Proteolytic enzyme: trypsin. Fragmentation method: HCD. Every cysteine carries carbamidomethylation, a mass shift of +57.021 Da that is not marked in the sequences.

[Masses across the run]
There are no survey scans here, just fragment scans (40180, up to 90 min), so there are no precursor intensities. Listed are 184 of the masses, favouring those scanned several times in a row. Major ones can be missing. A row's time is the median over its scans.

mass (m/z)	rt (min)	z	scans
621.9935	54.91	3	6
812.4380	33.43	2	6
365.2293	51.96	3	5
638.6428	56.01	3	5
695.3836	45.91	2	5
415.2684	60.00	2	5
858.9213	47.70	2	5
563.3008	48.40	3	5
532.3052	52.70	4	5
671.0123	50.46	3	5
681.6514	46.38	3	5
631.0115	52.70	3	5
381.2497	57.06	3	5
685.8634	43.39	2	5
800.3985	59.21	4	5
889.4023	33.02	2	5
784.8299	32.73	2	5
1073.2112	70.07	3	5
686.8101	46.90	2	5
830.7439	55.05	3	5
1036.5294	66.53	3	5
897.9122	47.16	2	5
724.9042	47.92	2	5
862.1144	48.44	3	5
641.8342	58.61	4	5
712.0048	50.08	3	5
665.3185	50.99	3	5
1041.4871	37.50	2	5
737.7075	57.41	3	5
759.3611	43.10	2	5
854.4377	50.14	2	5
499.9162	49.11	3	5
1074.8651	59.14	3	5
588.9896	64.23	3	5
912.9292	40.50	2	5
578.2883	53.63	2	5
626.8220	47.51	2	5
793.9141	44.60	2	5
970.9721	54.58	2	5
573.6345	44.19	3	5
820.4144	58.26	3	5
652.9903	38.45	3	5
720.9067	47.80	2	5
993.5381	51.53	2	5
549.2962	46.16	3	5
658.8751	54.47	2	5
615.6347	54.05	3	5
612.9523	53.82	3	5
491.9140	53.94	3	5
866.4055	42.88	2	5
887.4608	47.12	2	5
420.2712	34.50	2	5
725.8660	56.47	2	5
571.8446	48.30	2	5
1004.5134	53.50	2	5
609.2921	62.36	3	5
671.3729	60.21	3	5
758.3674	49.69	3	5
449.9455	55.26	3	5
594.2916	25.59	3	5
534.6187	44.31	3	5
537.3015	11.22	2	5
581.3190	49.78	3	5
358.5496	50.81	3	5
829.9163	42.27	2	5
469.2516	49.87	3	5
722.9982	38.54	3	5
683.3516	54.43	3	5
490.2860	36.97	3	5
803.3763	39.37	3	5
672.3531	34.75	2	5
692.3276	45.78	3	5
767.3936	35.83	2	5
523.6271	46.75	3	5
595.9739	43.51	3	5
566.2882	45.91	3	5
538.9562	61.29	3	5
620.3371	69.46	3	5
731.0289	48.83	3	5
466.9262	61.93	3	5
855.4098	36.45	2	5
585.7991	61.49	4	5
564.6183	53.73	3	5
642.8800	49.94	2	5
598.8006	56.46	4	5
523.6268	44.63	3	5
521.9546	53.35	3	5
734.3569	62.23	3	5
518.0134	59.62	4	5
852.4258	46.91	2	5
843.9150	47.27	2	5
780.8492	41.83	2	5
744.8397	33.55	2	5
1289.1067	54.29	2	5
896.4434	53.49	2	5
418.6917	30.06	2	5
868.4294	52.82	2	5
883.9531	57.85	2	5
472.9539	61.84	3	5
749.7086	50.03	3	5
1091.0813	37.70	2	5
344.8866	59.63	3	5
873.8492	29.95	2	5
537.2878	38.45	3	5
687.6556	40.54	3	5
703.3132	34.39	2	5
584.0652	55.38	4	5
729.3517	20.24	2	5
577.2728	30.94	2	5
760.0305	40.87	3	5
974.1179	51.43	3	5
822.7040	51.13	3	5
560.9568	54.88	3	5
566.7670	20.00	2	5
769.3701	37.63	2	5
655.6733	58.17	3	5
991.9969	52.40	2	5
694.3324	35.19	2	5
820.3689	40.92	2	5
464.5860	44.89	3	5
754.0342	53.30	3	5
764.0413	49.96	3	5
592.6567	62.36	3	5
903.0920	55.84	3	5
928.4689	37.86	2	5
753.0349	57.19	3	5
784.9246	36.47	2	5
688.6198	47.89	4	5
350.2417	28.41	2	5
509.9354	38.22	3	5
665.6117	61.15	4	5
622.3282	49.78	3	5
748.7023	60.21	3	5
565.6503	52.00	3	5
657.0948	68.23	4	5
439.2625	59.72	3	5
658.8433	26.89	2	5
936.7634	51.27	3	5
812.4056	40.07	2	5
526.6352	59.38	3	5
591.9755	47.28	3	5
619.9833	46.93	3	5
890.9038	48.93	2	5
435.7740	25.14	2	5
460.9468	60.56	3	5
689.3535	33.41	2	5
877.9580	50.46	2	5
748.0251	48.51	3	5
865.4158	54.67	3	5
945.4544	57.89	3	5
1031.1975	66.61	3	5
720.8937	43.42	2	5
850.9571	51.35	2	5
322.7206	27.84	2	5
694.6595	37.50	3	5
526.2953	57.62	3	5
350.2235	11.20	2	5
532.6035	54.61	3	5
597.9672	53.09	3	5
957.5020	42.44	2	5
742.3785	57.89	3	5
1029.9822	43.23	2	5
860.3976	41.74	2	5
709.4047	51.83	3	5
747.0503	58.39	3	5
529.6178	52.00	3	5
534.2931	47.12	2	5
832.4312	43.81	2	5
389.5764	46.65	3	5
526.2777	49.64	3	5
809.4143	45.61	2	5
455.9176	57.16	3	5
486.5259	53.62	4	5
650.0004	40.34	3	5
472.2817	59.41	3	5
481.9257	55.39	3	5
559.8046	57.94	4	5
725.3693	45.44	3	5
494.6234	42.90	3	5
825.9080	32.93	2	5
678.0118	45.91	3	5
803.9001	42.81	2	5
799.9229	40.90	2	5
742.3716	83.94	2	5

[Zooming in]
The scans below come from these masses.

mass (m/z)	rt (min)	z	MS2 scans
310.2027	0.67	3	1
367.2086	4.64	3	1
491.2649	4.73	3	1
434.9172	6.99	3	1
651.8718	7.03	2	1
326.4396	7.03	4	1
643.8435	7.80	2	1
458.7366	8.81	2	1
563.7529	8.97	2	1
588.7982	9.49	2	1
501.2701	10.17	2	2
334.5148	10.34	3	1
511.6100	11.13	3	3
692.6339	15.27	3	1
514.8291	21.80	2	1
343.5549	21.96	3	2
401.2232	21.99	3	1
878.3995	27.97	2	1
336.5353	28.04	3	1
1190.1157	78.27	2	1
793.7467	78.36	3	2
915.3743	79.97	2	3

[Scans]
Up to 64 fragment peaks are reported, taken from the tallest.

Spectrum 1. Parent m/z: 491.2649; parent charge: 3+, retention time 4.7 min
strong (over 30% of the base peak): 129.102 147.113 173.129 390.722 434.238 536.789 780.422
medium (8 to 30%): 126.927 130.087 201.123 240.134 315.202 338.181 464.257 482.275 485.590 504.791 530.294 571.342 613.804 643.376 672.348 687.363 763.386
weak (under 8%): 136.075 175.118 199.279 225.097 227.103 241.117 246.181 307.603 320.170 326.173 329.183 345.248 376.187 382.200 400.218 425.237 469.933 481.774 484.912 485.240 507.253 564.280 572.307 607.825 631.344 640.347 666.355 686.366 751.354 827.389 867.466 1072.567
Assignment: KEAAPM[+15.9949]EKPEVVK
Confidence: 99%
Runners-up: -
Fragment matches: y1-H2O (129.102); y1-NH3 (130.087); y1 (147.113); y3²⁺ (173.129); b2-H2O (240.134); b2-NH3 (241.117); y2 (246.181); int PEV (326.173); b3 (329.183); y3 (345.248); b4 (400.218); int PEVV (425.237); parent-CH4SO³⁺ (469.933); parent-NH3³⁺ (485.590); y9-CH4SO²⁺ (504.791); y9²⁺ (536.789); b10²⁺ (564.280); y5 (571.342); y10²⁺ (572.307); y11²⁺ (607.825); b11²⁺ (613.804); y12-CH4SO²⁺ (640.347); y12²⁺ (672.348); y9 (1072.567)

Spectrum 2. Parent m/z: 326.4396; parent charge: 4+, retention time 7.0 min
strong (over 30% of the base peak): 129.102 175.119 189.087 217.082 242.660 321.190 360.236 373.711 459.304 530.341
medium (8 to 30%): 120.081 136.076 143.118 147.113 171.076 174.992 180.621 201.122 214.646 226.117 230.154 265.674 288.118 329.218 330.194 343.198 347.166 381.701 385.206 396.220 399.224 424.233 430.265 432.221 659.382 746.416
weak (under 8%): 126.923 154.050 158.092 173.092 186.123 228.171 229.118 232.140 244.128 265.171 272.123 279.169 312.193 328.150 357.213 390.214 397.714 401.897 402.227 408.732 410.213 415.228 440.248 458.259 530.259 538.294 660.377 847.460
Assignment: VKDLTSEAVGKR
Confidence: 99%
Runners-up: -
Fragment matches: y1-NH3 (158.092); int TS-H2O (171.076); y1 (175.119); y3²⁺ (180.621); int GK (186.123); int TS (189.087); int DL-CO (201.122); int SE (217.082); b2 (228.171); int DL (229.118); y4²⁺ (230.154); int KD (244.128); y5²⁺ (265.674); b5²⁺ (279.169); int SEA (288.118); y6-H2O²⁺ (321.190); y6²⁺ (330.194); b3 (343.198); int KDL (357.213); y3 (360.236); y7²⁺ (373.711); y11³⁺ (401.897); y8-H2O²⁺ (415.228); y8²⁺ (424.233); int KDLT (458.259); y4 (459.304); y5 (530.341); y10²⁺ (538.294); y6 (659.382); y7 (746.416); y8 (847.460)

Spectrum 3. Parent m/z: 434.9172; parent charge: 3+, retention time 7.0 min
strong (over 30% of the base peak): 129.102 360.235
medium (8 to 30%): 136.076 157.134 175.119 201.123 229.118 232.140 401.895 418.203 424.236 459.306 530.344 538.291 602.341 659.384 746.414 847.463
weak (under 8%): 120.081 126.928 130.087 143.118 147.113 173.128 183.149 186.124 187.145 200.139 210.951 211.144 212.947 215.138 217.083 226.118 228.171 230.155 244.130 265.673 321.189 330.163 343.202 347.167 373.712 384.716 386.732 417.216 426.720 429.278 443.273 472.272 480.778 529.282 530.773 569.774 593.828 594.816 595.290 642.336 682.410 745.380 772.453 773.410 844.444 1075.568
Same neutral mass as scan 2, in a different charge state and at about the same time. Recurring here: scan 2's y5²⁺, y6, y7, y7²⁺, y8, y8²⁺, y10²⁺ and y11³⁺.
Assignment: VKDLTSEAVGKR
Confidence: 99%
Runners-up: -
Fragment matches: y1 (175.119); int GK (186.124); int LT-CO (187.145); int DL-CO (201.123); b2-NH3 (211.144); int LT (215.138); int SE (217.083); b2 (228.171); int DL (229.118); y4²⁺ (230.155); int KD (244.130); y5²⁺ (265.673); y6-H2O²⁺ (321.189); b3 (343.202); y3 (360.235); y7²⁺ (373.712); y11³⁺ (401.895); y8²⁺ (424.236); y4 (459.306); y9-NH3²⁺ (472.272); y9²⁺ (480.778); y10-H2O²⁺ (529.282); y5 (530.344); y10²⁺ (538.291); y11-NH3²⁺ (593.828); y11²⁺ (602.341); y6 (659.384); y7 (746.414); b7 (773.410); b8 (844.444); y8 (847.463); y10 (1075.568)

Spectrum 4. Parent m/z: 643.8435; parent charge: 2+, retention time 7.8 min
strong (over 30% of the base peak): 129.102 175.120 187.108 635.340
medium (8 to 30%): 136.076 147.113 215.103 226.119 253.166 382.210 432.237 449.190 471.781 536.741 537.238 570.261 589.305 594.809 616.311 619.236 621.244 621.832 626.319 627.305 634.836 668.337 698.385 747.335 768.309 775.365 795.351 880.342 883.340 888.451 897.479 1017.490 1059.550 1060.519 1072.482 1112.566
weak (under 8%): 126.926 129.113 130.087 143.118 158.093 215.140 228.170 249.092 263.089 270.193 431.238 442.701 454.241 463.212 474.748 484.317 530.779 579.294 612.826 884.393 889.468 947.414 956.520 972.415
Assignment: LRELGEQATNR
Confidence: 99%
Runners-up: -
Fragment matches: imm. R (129.113); y1-NH3 (158.093); y1 (175.120); b2-NH3 (253.166); b2 (270.193); b3-NH3 (382.210); y5 (589.305); parent-H2O²⁺ (634.836); parent-NH3²⁺ (635.340); b6 (698.385); y7 (775.365); y8 (888.451); b8 (897.479); y9 (1017.490); b10 (1112.566)

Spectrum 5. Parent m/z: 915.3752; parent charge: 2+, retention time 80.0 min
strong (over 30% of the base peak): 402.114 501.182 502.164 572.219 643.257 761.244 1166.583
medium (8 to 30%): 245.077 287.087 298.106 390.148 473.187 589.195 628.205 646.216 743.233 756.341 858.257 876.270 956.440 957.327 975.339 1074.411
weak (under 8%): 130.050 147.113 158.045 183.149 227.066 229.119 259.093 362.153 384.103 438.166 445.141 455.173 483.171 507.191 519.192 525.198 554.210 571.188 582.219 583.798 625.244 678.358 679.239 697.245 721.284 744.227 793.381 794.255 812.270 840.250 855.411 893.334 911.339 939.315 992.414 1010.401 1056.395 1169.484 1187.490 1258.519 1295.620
Assignment: none found

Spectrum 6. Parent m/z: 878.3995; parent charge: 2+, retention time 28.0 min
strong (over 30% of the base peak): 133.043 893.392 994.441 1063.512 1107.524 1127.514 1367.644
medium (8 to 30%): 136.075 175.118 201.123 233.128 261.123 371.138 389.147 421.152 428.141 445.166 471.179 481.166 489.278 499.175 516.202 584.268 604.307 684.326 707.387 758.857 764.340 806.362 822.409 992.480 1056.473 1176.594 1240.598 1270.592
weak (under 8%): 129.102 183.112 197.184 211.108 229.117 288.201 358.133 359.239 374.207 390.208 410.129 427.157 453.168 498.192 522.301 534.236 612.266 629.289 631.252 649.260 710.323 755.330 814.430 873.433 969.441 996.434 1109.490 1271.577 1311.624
Assignment: EVCPYITSSDDVQSR
Confidence: 99%
Runners-up: -
Fragment matches: imm. C(cam) (133.043); imm. Y (136.075); y1 (175.118); a2 (201.123); b2-H2O (211.108); b2 (229.117); int PY-CO (233.128); int PY (261.123); b3-H2O (371.138); int PYI (374.207); b3 (389.147); y3 (390.208); int CPY (421.152); y4 (489.278); int CPYI (534.236); y5 (604.307); b5-H2O (631.252); b5 (649.260); y12²⁺ (684.326); y13-H2O²⁺ (755.330); y13²⁺ (764.340); y7 (806.362); y8 (893.392); y9 (994.441); y10 (1107.524); y11 (1270.592); y12 (1367.644)

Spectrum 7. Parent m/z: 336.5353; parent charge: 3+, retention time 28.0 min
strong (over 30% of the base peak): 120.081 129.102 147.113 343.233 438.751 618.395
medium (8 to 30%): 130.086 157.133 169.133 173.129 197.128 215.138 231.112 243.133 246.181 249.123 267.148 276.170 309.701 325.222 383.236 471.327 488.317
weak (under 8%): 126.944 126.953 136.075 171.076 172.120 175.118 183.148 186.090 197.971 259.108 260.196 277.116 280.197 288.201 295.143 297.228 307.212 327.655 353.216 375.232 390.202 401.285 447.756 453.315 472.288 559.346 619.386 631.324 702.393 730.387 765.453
Assignment: IEFFKPVK
Confidence: 99%
Runners-up: -
Fragment matches: imm. F (120.081); y1-H2O (129.102); y1-NH3 (130.086); y1 (147.113); int PV-CO (169.133); y3²⁺ (172.120); int PV (197.128); a2 (215.138); b2 (243.133); y2 (246.181); int EF-CO (249.123); int EF-H2O (259.108); int FF-CO (267.148); int FK (276.170); int EF (277.116); int FF (295.143); y5²⁺ (309.701); y3-H2O (325.222); y3 (343.233); y6²⁺ (383.236); b3 (390.202); y7-H2O²⁺ (438.751); y7²⁺ (447.756); y4-H2O (453.315); y4 (471.327); int FKPV (472.288); y5 (618.395)

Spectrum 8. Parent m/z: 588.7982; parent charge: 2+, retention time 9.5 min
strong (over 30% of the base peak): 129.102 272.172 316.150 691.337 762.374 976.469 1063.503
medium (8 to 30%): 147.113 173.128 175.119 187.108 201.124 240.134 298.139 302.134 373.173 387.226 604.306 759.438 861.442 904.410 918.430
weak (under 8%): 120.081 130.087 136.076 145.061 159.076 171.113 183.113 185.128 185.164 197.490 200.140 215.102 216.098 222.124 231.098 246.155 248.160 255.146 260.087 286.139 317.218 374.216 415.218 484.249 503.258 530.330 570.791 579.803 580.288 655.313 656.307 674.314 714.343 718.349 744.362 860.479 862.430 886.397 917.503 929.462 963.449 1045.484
Assignment: ISDVASTEQAR
Confidence: 99%
Runners-up: -
Fragment matches: int AS (159.076); int VA (171.113); a2 (173.128); y1 (175.119); b2-H2O (183.113); int DV-CO (187.108); b2 (201.124); int DV (215.102); int TE (231.098); y2 (246.155); int DVA (286.139); b3-H2O (298.139); int SDV (302.134); b3 (316.150); y7-NH3²⁺ (373.173); y3 (374.216); a4 (387.226); b4 (415.218); y4 (503.258); parent-NH3²⁺ (580.288); y5 (604.306); y6-NH3 (674.314); y6 (691.337); y7-H2O (744.362); y7 (762.374); y8 (861.442); y9 (976.469); y10-H2O (1045.484); y10 (1063.503)

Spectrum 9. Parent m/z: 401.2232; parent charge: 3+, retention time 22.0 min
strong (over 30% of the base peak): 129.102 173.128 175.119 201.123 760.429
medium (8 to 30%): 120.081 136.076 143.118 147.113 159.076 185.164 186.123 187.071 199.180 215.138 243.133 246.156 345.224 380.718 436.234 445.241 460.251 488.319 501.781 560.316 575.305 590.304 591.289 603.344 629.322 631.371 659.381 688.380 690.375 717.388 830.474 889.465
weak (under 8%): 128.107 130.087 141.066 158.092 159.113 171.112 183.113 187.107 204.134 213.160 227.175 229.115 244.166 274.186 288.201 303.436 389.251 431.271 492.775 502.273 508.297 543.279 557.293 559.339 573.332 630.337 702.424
Assignment: DAGKISGLDVAR
Confidence: 99%
Runners-up: -
Fragment matches: y1-NH3 (158.092); a2 (159.076); y1 (175.119); b2 (187.071); y2 (246.156); y3 (345.224); y4 (460.251); y10²⁺ (508.297); y5 (573.332); b7 (629.322); y7 (717.388); y8 (830.474)

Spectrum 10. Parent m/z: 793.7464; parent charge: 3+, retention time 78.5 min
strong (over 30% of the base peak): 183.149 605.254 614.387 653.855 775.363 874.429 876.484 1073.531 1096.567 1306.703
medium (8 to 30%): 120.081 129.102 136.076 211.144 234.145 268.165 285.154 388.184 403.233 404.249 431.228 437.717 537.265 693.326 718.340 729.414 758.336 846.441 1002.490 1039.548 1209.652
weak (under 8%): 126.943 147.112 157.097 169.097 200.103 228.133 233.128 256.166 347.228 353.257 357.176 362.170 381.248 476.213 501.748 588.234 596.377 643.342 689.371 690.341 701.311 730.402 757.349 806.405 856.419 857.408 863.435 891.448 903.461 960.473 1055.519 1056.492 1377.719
Assignment: AFE[+14.0157]NELGVQAPLGYFDPLGLSK
Confidence: 55%
Runners-up: -
Fragment matches: imm. F (120.081); y1-H2O (129.102); imm. Y (136.076); y1 (147.112); int GV (157.097); int AP (169.097); int PL-CO (183.149); int QA (200.103); int PL (211.144); int VQ (228.133); y2 (234.145); int PLG (268.165); int GVQ (285.154); y3 (347.228); int NEL (357.176); b3 (362.170); int PLGL (381.248); y4 (404.249); int PLGY (431.228); b4 (476.213); b5-NH3 (588.234); y6-H2O (596.377); b5 (605.254); y6 (614.387); y12²⁺ (653.855); y13²⁺ (689.371); a6 (690.341); int PLGYFD (693.326); b6-NH3 (701.311); b6 (718.340); y7 (729.414); b7-H2O (757.349); b7-NH3 (758.336); b7 (775.363); a8 (846.441); b8-H2O (856.419); b8-NH3 (857.408); b8 (874.429); y8 (876.484); b9 (1002.490); y9 (1039.548); b10-H2O (1055.519); b10-NH3 (1056.492); b10 (1073.531); y10 (1096.567); y11 (1209.652); y12 (1306.703)

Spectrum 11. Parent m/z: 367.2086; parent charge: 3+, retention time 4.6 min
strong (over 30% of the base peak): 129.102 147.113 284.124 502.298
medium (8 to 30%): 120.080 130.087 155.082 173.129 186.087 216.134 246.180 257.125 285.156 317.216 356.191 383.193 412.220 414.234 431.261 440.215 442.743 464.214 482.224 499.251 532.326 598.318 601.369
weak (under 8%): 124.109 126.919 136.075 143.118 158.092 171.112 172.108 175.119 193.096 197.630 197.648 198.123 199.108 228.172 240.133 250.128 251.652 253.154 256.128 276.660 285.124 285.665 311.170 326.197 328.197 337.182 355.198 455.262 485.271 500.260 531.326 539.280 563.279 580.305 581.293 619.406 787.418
Assignment: SKPGEVANAVK
Confidence: 99%
Runners-up: -
Fragment matches: y1-H2O (129.102); y1-NH3 (130.087); int VA-CO (143.118); y1 (147.113); int PG (155.082); int AN-CO (158.092); int VA (171.112); int AN (186.087); b2-H2O (198.123); b2-NH3 (199.108); b2 (216.134); y2-H2O (228.172); y2 (246.180); b5²⁺ (250.128); y5²⁺ (251.652); int ANA (257.125); int PGE (284.124); int VAN (285.156); y3 (317.216); int VANA (356.191); b8-H2O²⁺ (383.193); int KPGE (412.220); y4-NH3 (414.234); y4 (431.261); y9²⁺ (442.743); b5-NH3 (482.224); y5-NH3 (485.271); b5 (499.251); y5 (502.298); b6-H2O (580.305); b6-NH3 (581.293); b6 (598.318); y6 (601.369)

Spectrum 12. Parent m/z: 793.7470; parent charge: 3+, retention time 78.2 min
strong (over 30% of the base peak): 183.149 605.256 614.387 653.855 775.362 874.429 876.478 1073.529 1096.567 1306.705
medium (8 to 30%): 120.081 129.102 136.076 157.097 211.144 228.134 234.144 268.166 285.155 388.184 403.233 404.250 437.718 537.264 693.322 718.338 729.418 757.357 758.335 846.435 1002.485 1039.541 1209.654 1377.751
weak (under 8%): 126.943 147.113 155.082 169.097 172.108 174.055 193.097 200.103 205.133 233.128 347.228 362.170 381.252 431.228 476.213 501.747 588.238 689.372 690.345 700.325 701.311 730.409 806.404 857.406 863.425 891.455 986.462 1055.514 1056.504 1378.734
Assignment: AFE[+14.0157]NELGVQAPLGYFDPLGLSK
Confidence: 55%
Runners-up: -
Fragment matches: imm. F (120.081); y1-H2O (129.102); imm. Y (136.076); y1 (147.113); int GV (157.097); int AP (169.097); int QA-CO (172.108); int PL-CO (183.149); int QA (200.103); int PL (211.144); int VQ (228.134); y2 (234.144); int PLG (268.166); int GVQ (285.155); y3 (347.228); b3 (362.170); int PLGL (381.252); y4 (404.250); int PLGY (431.228); b4 (476.213); b5 (605.256); y6 (614.387); y12²⁺ (653.855); y13²⁺ (689.372); a6 (690.345); int PLGYFD (693.322); b6-H2O (700.325); b6-NH3 (701.311); b6 (718.338); y7 (729.418); b7-H2O (757.357); b7-NH3 (758.335); b7 (775.362); a8 (846.435); b8-NH3 (857.406); b8 (874.429); y8 (876.478); b9 (1002.485); y9 (1039.541); b10-H2O (1055.514); b10-NH3 (1056.504); b10 (1073.529); y10 (1096.567); y11 (1209.654); y12 (1306.705); y13 (1377.751)

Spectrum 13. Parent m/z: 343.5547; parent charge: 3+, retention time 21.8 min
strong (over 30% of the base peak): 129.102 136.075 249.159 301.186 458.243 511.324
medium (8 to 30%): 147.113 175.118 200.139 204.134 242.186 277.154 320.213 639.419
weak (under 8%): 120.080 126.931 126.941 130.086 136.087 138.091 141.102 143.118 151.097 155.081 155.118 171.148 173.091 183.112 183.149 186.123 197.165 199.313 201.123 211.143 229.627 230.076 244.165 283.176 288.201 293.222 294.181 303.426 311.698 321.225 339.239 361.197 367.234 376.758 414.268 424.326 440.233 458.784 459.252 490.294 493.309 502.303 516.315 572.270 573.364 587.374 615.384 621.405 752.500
Assignment: IYLKPLPGK
Confidence: 99%
Runners-up: -
Fragment matches: y1-H2O (129.102); y1-NH3 (130.086); imm. Y (136.075); y1 (147.113); y3²⁺ (151.097); int PG (155.081); int PL-CO (183.149); y2-H2O (186.123); y2 (204.134); int PL (211.143); int LK (242.186); a2 (249.159); b2 (277.154); y3-H2O (283.176); y3 (301.186); y6-NH3²⁺ (311.698); y6²⁺ (320.213); int LKP (339.239); y7²⁺ (376.758); y4 (414.268); int YLKP (502.303); y5 (511.324); b5 (615.384); y6 (639.419); y7 (752.500)

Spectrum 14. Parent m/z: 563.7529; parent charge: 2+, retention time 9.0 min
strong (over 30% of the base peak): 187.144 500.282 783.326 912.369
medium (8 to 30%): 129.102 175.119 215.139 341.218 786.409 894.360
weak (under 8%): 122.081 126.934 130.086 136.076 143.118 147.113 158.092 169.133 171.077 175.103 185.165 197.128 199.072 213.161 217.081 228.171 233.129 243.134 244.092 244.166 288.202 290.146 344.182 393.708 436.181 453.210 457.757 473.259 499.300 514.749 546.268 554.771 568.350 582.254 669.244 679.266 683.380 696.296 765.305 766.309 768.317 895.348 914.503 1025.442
Assignment: TLESNEYDR
Confidence: 99%
Runners-up: -
Fragment matches: imm. Y (136.076); y1-NH3 (158.092); y1 (175.119); a2 (187.144); b2-H2O (197.128); int ES-H2O (199.072); b2 (215.139); int ES (217.081); int LE (243.134); int NE (244.092); y2 (290.146); b3 (344.182); y3-NH3 (436.181); y3 (453.210); y4 (582.254); y5-NH3 (679.266); y5 (696.296); y6 (783.326); y7-H2O (894.360); y7-NH3 (895.348); y7 (912.369)

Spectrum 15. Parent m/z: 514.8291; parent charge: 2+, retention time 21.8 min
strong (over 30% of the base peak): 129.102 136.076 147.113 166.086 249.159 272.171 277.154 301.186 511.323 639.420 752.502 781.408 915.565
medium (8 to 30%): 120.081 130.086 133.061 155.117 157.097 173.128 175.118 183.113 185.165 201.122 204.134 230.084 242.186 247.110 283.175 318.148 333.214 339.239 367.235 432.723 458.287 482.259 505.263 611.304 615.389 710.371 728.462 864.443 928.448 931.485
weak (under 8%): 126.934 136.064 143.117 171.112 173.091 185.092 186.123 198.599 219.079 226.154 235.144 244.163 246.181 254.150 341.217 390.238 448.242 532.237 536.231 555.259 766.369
Same neutral mass as scan 13, at another charge and at about the same time. Recurring here: scan 13's b2, b5, y1, y2, y3, y5, y6 and y7.
Assignment: IYLKPLPGK
Confidence: 99%
Runners-up: -
Fragment matches: y1-H2O (129.102); y1-NH3 (130.086); imm. Y (136.076); y1 (147.113); y2-H2O (186.123); y2 (204.134); int KP (226.154); int LK (242.186); a2 (249.159); b2 (277.154); y3-H2O (283.175); y3 (301.186); int LKP (339.239); b3 (390.238); y8²⁺ (458.287); y5 (511.323); b5 (615.389); y6 (639.420); y7 (752.502); y8 (915.565)

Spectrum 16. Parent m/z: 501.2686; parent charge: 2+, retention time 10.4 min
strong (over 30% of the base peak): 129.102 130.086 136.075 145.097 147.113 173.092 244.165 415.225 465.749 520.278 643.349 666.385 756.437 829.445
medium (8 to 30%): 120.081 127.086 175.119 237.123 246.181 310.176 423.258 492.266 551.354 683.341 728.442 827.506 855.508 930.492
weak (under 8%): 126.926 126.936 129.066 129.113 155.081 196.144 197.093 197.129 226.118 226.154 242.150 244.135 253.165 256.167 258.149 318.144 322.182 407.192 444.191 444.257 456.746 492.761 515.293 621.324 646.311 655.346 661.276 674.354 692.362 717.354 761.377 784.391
Assignment: ATYDKLYK
Confidence: 99%
Runners-up: -
Fragment matches: y1-H2O (129.102); y1-NH3 (130.086); imm. Y (136.075); a2 (145.097); y1 (147.113); b2-H2O (155.081); b2 (173.092); y2 (310.176); b3-H2O (318.144); int YDK (407.192); y6²⁺ (415.225); y3 (423.258); y7-H2O²⁺ (456.746); y7²⁺ (465.749); parent-H2O²⁺ (492.266); parent-NH3²⁺ (492.761); int YDKL (520.278); y4 (551.354); y5 (666.385); b6-H2O (674.354); b6 (692.362); y6 (829.445); y7 (930.492)

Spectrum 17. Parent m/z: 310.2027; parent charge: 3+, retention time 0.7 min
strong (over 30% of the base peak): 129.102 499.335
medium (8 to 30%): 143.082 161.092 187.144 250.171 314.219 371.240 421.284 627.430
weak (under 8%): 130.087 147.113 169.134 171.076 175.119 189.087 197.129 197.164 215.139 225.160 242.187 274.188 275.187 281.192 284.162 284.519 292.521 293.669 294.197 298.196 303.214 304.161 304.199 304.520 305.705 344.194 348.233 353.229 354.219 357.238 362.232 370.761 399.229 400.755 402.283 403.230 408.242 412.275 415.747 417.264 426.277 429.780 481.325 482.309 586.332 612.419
Assignment: STLKPVRK
Confidence: 90%
Runners-up: -
Fragment matches: y1-H2O (129.102); y1-NH3 (130.087); y1 (147.113); a2 (161.092); int PV-CO (169.134); b2-H2O (171.076); int TL-CO (187.144); b2 (189.087); int PV (197.129); int TL (215.139); int LK (242.187); y4²⁺ (250.171); y7³⁺ (281.192); b3-H2O (284.162); y2 (303.214); parent-H2O³⁺ (304.199); y5-NH3²⁺ (305.705); y5²⁺ (314.219); int PVR (353.229); y6²⁺ (370.761); y3 (402.283); y7-H2O²⁺ (412.275); y7²⁺ (421.284); y4-H2O (481.325); y4-NH3 (482.309); y4 (499.335); y5 (627.430)

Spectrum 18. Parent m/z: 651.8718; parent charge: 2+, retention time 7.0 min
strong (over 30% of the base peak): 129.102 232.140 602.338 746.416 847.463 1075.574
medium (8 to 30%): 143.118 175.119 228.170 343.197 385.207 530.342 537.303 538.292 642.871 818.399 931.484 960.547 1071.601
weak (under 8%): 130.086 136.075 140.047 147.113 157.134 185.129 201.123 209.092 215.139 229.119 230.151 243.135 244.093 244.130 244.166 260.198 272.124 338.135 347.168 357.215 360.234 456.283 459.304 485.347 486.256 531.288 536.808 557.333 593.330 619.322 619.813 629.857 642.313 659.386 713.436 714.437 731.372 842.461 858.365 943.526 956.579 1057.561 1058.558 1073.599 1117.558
The same neutral mass as scan 2, at another charge and at about the same time. The peaks in common include scan 2's y1, y3, y4, y5, y6, y7, y8 and y10²⁺.
Assignment: VKDLTSEAVGKR
Confidence: 99%
Runners-up: -
Fragment matches: y1 (175.119); int DL-CO (201.123); int LT (215.139); b2 (228.170); int DL (229.119); int KD (244.130); b3 (343.197); int KDL (357.215); y3 (360.234); b4 (456.283); y4 (459.304); y5 (530.342); y10²⁺ (538.292); b5 (557.333); y11-H2O²⁺ (593.330); y11²⁺ (602.338); parent-H2O²⁺ (642.871); y6 (659.386); y7 (746.416); y8 (847.463); y9 (960.547); y10-H2O (1057.561); y10-NH3 (1058.558); y10 (1075.574)

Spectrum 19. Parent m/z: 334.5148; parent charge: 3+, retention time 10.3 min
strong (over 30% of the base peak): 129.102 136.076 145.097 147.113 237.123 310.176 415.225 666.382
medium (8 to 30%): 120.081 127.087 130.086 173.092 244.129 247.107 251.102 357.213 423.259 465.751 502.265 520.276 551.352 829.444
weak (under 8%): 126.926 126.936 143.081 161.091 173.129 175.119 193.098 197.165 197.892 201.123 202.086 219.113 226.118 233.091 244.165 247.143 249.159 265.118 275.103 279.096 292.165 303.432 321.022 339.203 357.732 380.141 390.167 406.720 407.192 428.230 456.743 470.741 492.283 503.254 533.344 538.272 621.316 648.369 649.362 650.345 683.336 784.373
Same neutral mass as scan 16, at another charge and at about the same time. Recurring here: that scan's y1, y2, y3, y4, y5, y6, y6²⁺ and y7²⁺.
Assignment: ATYDKLYK
Confidence: 99%
Runners-up: -
Fragment matches: y1-H2O (129.102); y1-NH3 (130.086); imm. Y (136.076); a2 (145.097); y1 (147.113); b2 (173.092); int TY-CO (237.123); int DK (244.129); int TY-H2O (247.107); int YD-CO (251.102); int TY (265.118); int YD (279.096); y2-H2O (292.165); y2 (310.176); int DKL (357.213); int YDK (407.192); y6²⁺ (415.225); y3 (423.259); y7-H2O²⁺ (456.743); y7²⁺ (465.751); int YDKL (520.276); y4-H2O (533.344); y4 (551.352); y5-H2O (648.369); y5 (666.382); y6 (829.444)

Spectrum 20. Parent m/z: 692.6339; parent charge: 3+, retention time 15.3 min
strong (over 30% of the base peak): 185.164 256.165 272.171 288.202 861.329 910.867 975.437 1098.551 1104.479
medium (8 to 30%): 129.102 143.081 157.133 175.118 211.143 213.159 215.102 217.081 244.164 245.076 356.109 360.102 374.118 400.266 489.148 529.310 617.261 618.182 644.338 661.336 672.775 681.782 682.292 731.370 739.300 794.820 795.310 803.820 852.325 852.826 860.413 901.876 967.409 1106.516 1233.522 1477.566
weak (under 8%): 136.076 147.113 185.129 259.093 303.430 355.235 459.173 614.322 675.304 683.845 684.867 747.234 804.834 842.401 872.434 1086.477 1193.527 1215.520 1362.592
Assignment: AAIVDEDEEEDESDEKPR
Confidence: 99%
Runners-up: -
Fragment matches: b2 (143.081); int AI-CO (157.133); y1 (175.118); int AI (185.129); int IV-CO (185.164); int IV (213.159); int VD (215.102); int ES (217.081); int DE (245.076); b3 (256.165); int EE (259.093); y2 (272.171); b4 (355.235); int EDE-H2O (356.109); int DED (360.102); int EDE (374.118); y3 (400.266); int VDED (459.173); int DEDE (489.148); y4 (529.310); y10²⁺ (617.261); y5 (644.338); y11-H2O²⁺ (672.775); y11²⁺ (681.782); y6 (731.370); y12²⁺ (739.300); y13-H2O²⁺ (794.820); y13-NH3²⁺ (795.310); y13²⁺ (803.820); y7-H2O (842.401); y14-H2O²⁺ (852.325); y14-NH3²⁺ (852.826); y7 (860.413); y14²⁺ (861.329); y15²⁺ (910.867); y16²⁺ (967.409); y8 (975.437); y9-H2O (1086.477); y9 (1104.479); y10-H2O (1215.520); y10 (1233.522)

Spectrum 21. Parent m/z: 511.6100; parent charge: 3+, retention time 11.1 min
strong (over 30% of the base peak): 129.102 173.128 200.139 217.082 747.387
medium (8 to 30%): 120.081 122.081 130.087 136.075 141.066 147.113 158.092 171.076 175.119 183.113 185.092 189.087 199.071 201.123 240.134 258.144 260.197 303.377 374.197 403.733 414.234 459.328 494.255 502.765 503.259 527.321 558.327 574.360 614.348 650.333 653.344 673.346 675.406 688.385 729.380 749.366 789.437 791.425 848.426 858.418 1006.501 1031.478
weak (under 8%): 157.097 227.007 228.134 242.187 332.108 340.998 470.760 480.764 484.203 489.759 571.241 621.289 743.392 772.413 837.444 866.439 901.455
Assignment: KEGVISEDTDAKLK
Confidence: 99%
Runners-up: -
Fragment matches: y1-H2O (129.102); y1-NH3 (130.087); y1 (147.113); b2-H2O (240.134); y2-H2O (242.187); b2 (258.144); y2 (260.197); int SED (332.108); b4 (414.234); y4 (459.328); b5 (527.321); y5 (574.360); b6 (614.348); y6 (675.406); b7 (743.392); y7-H2O (772.413); b8 (858.418); y8-H2O (901.455); y9 (1006.501)

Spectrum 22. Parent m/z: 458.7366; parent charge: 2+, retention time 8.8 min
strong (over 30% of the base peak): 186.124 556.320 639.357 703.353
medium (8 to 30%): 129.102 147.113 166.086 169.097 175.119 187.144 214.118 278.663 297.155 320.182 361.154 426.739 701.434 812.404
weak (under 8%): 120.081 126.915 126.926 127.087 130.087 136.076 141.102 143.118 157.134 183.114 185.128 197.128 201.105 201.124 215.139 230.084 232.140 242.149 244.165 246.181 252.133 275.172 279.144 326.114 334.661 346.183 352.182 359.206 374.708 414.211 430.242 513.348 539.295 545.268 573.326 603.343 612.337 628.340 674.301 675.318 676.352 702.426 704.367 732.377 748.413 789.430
Assignment: NVM[+15.9949]PLNGR
Confidence: 98%
Runners-up: -
Fragment matches: y1 (175.119); a2 (186.124); b2 (214.118); y2 (232.140); y5²⁺ (278.663); b3-CH4SO (297.155); y6-CH4SO²⁺ (320.182); y3 (346.183); y6²⁺ (352.182); b3 (361.154); parent-CH4SO²⁺ (426.739); y5-NH3 (539.295); y5 (556.320); y6-CH4SO (639.357); y6 (703.353)

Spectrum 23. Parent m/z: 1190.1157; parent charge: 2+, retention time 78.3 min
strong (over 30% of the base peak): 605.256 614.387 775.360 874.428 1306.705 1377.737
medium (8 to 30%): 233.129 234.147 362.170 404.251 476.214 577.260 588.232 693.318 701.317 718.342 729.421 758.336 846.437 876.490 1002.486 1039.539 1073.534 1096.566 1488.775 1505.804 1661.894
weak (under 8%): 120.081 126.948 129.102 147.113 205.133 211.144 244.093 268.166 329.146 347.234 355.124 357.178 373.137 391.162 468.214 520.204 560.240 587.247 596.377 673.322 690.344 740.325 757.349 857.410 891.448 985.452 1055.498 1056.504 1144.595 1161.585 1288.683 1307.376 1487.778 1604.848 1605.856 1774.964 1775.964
Assignment: AFE[+14.0157]NELGVQAPLGYFDPLGLSK
Confidence: 40%
Runners-up: -
Fragment matches: imm. F (120.081); y1-H2O (129.102); y1 (147.113); int PL (211.144); y2 (234.147); int NE (244.093); int PLG (268.166); y3 (347.234); int NEL (357.178); b3 (362.170); y4 (404.251); b4 (476.214); a5 (577.260); b5-H2O (587.247); b5-NH3 (588.232); y6-H2O (596.377); b5 (605.256); y6 (614.387); a6 (690.344); b6-NH3 (701.317); b6 (718.342); y7 (729.421); b7-H2O (757.349); b7-NH3 (758.336); b7 (775.360); a8 (846.437); b8-NH3 (857.410); b8 (874.428); y8 (876.490); b9-NH3 (985.452); b9 (1002.486); y9 (1039.539); b10-H2O (1055.498); b10-NH3 (1056.504); b10 (1073.534); y10 (1096.566); y12-H2O (1288.683); y12 (1306.705); y13 (1377.737); y14-H2O (1487.778); y14-NH3 (1488.775); y14 (1505.804); y15 (1604.848); y15 isotope (1605.856); y16 (1661.894); y17 (1774.964); y17 isotope (1775.964)

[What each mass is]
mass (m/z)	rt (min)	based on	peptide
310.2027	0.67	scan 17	STLKPVRK
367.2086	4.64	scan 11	SKPGEVANAVK
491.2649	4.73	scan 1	KEAAPM[+15.9949]EKPEVVK
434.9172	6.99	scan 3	VKDLTSEAVGKR
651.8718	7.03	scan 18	VKDLTSEAVGKR
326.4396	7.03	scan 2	VKDLTSEAVGKR
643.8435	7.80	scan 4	LRELGEQATNR
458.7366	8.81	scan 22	NVM[+15.9949]PLNGR
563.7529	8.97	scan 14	TLESNEYDR
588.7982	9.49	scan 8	ISDVASTEQAR
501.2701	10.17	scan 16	ATYDKLYK
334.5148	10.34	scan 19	ATYDKLYK
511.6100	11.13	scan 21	KEGVISEDTDAKLK
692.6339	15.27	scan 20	AAIVDEDEEEDESDEKPR
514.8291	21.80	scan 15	IYLKPLPGK
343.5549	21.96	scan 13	IYLKPLPGK
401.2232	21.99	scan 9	DAGKISGLDVAR
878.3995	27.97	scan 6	EVCPYITSSDDVQSR
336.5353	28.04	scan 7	IEFFKPVK
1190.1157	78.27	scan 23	AFE[+14.0157]NELGVQAPLGYFDPLGLSK (only a guess)
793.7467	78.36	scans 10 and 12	AFE[+14.0157]NELGVQAPLGYFDPLGLSK (uncertain)
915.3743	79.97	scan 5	unlabelled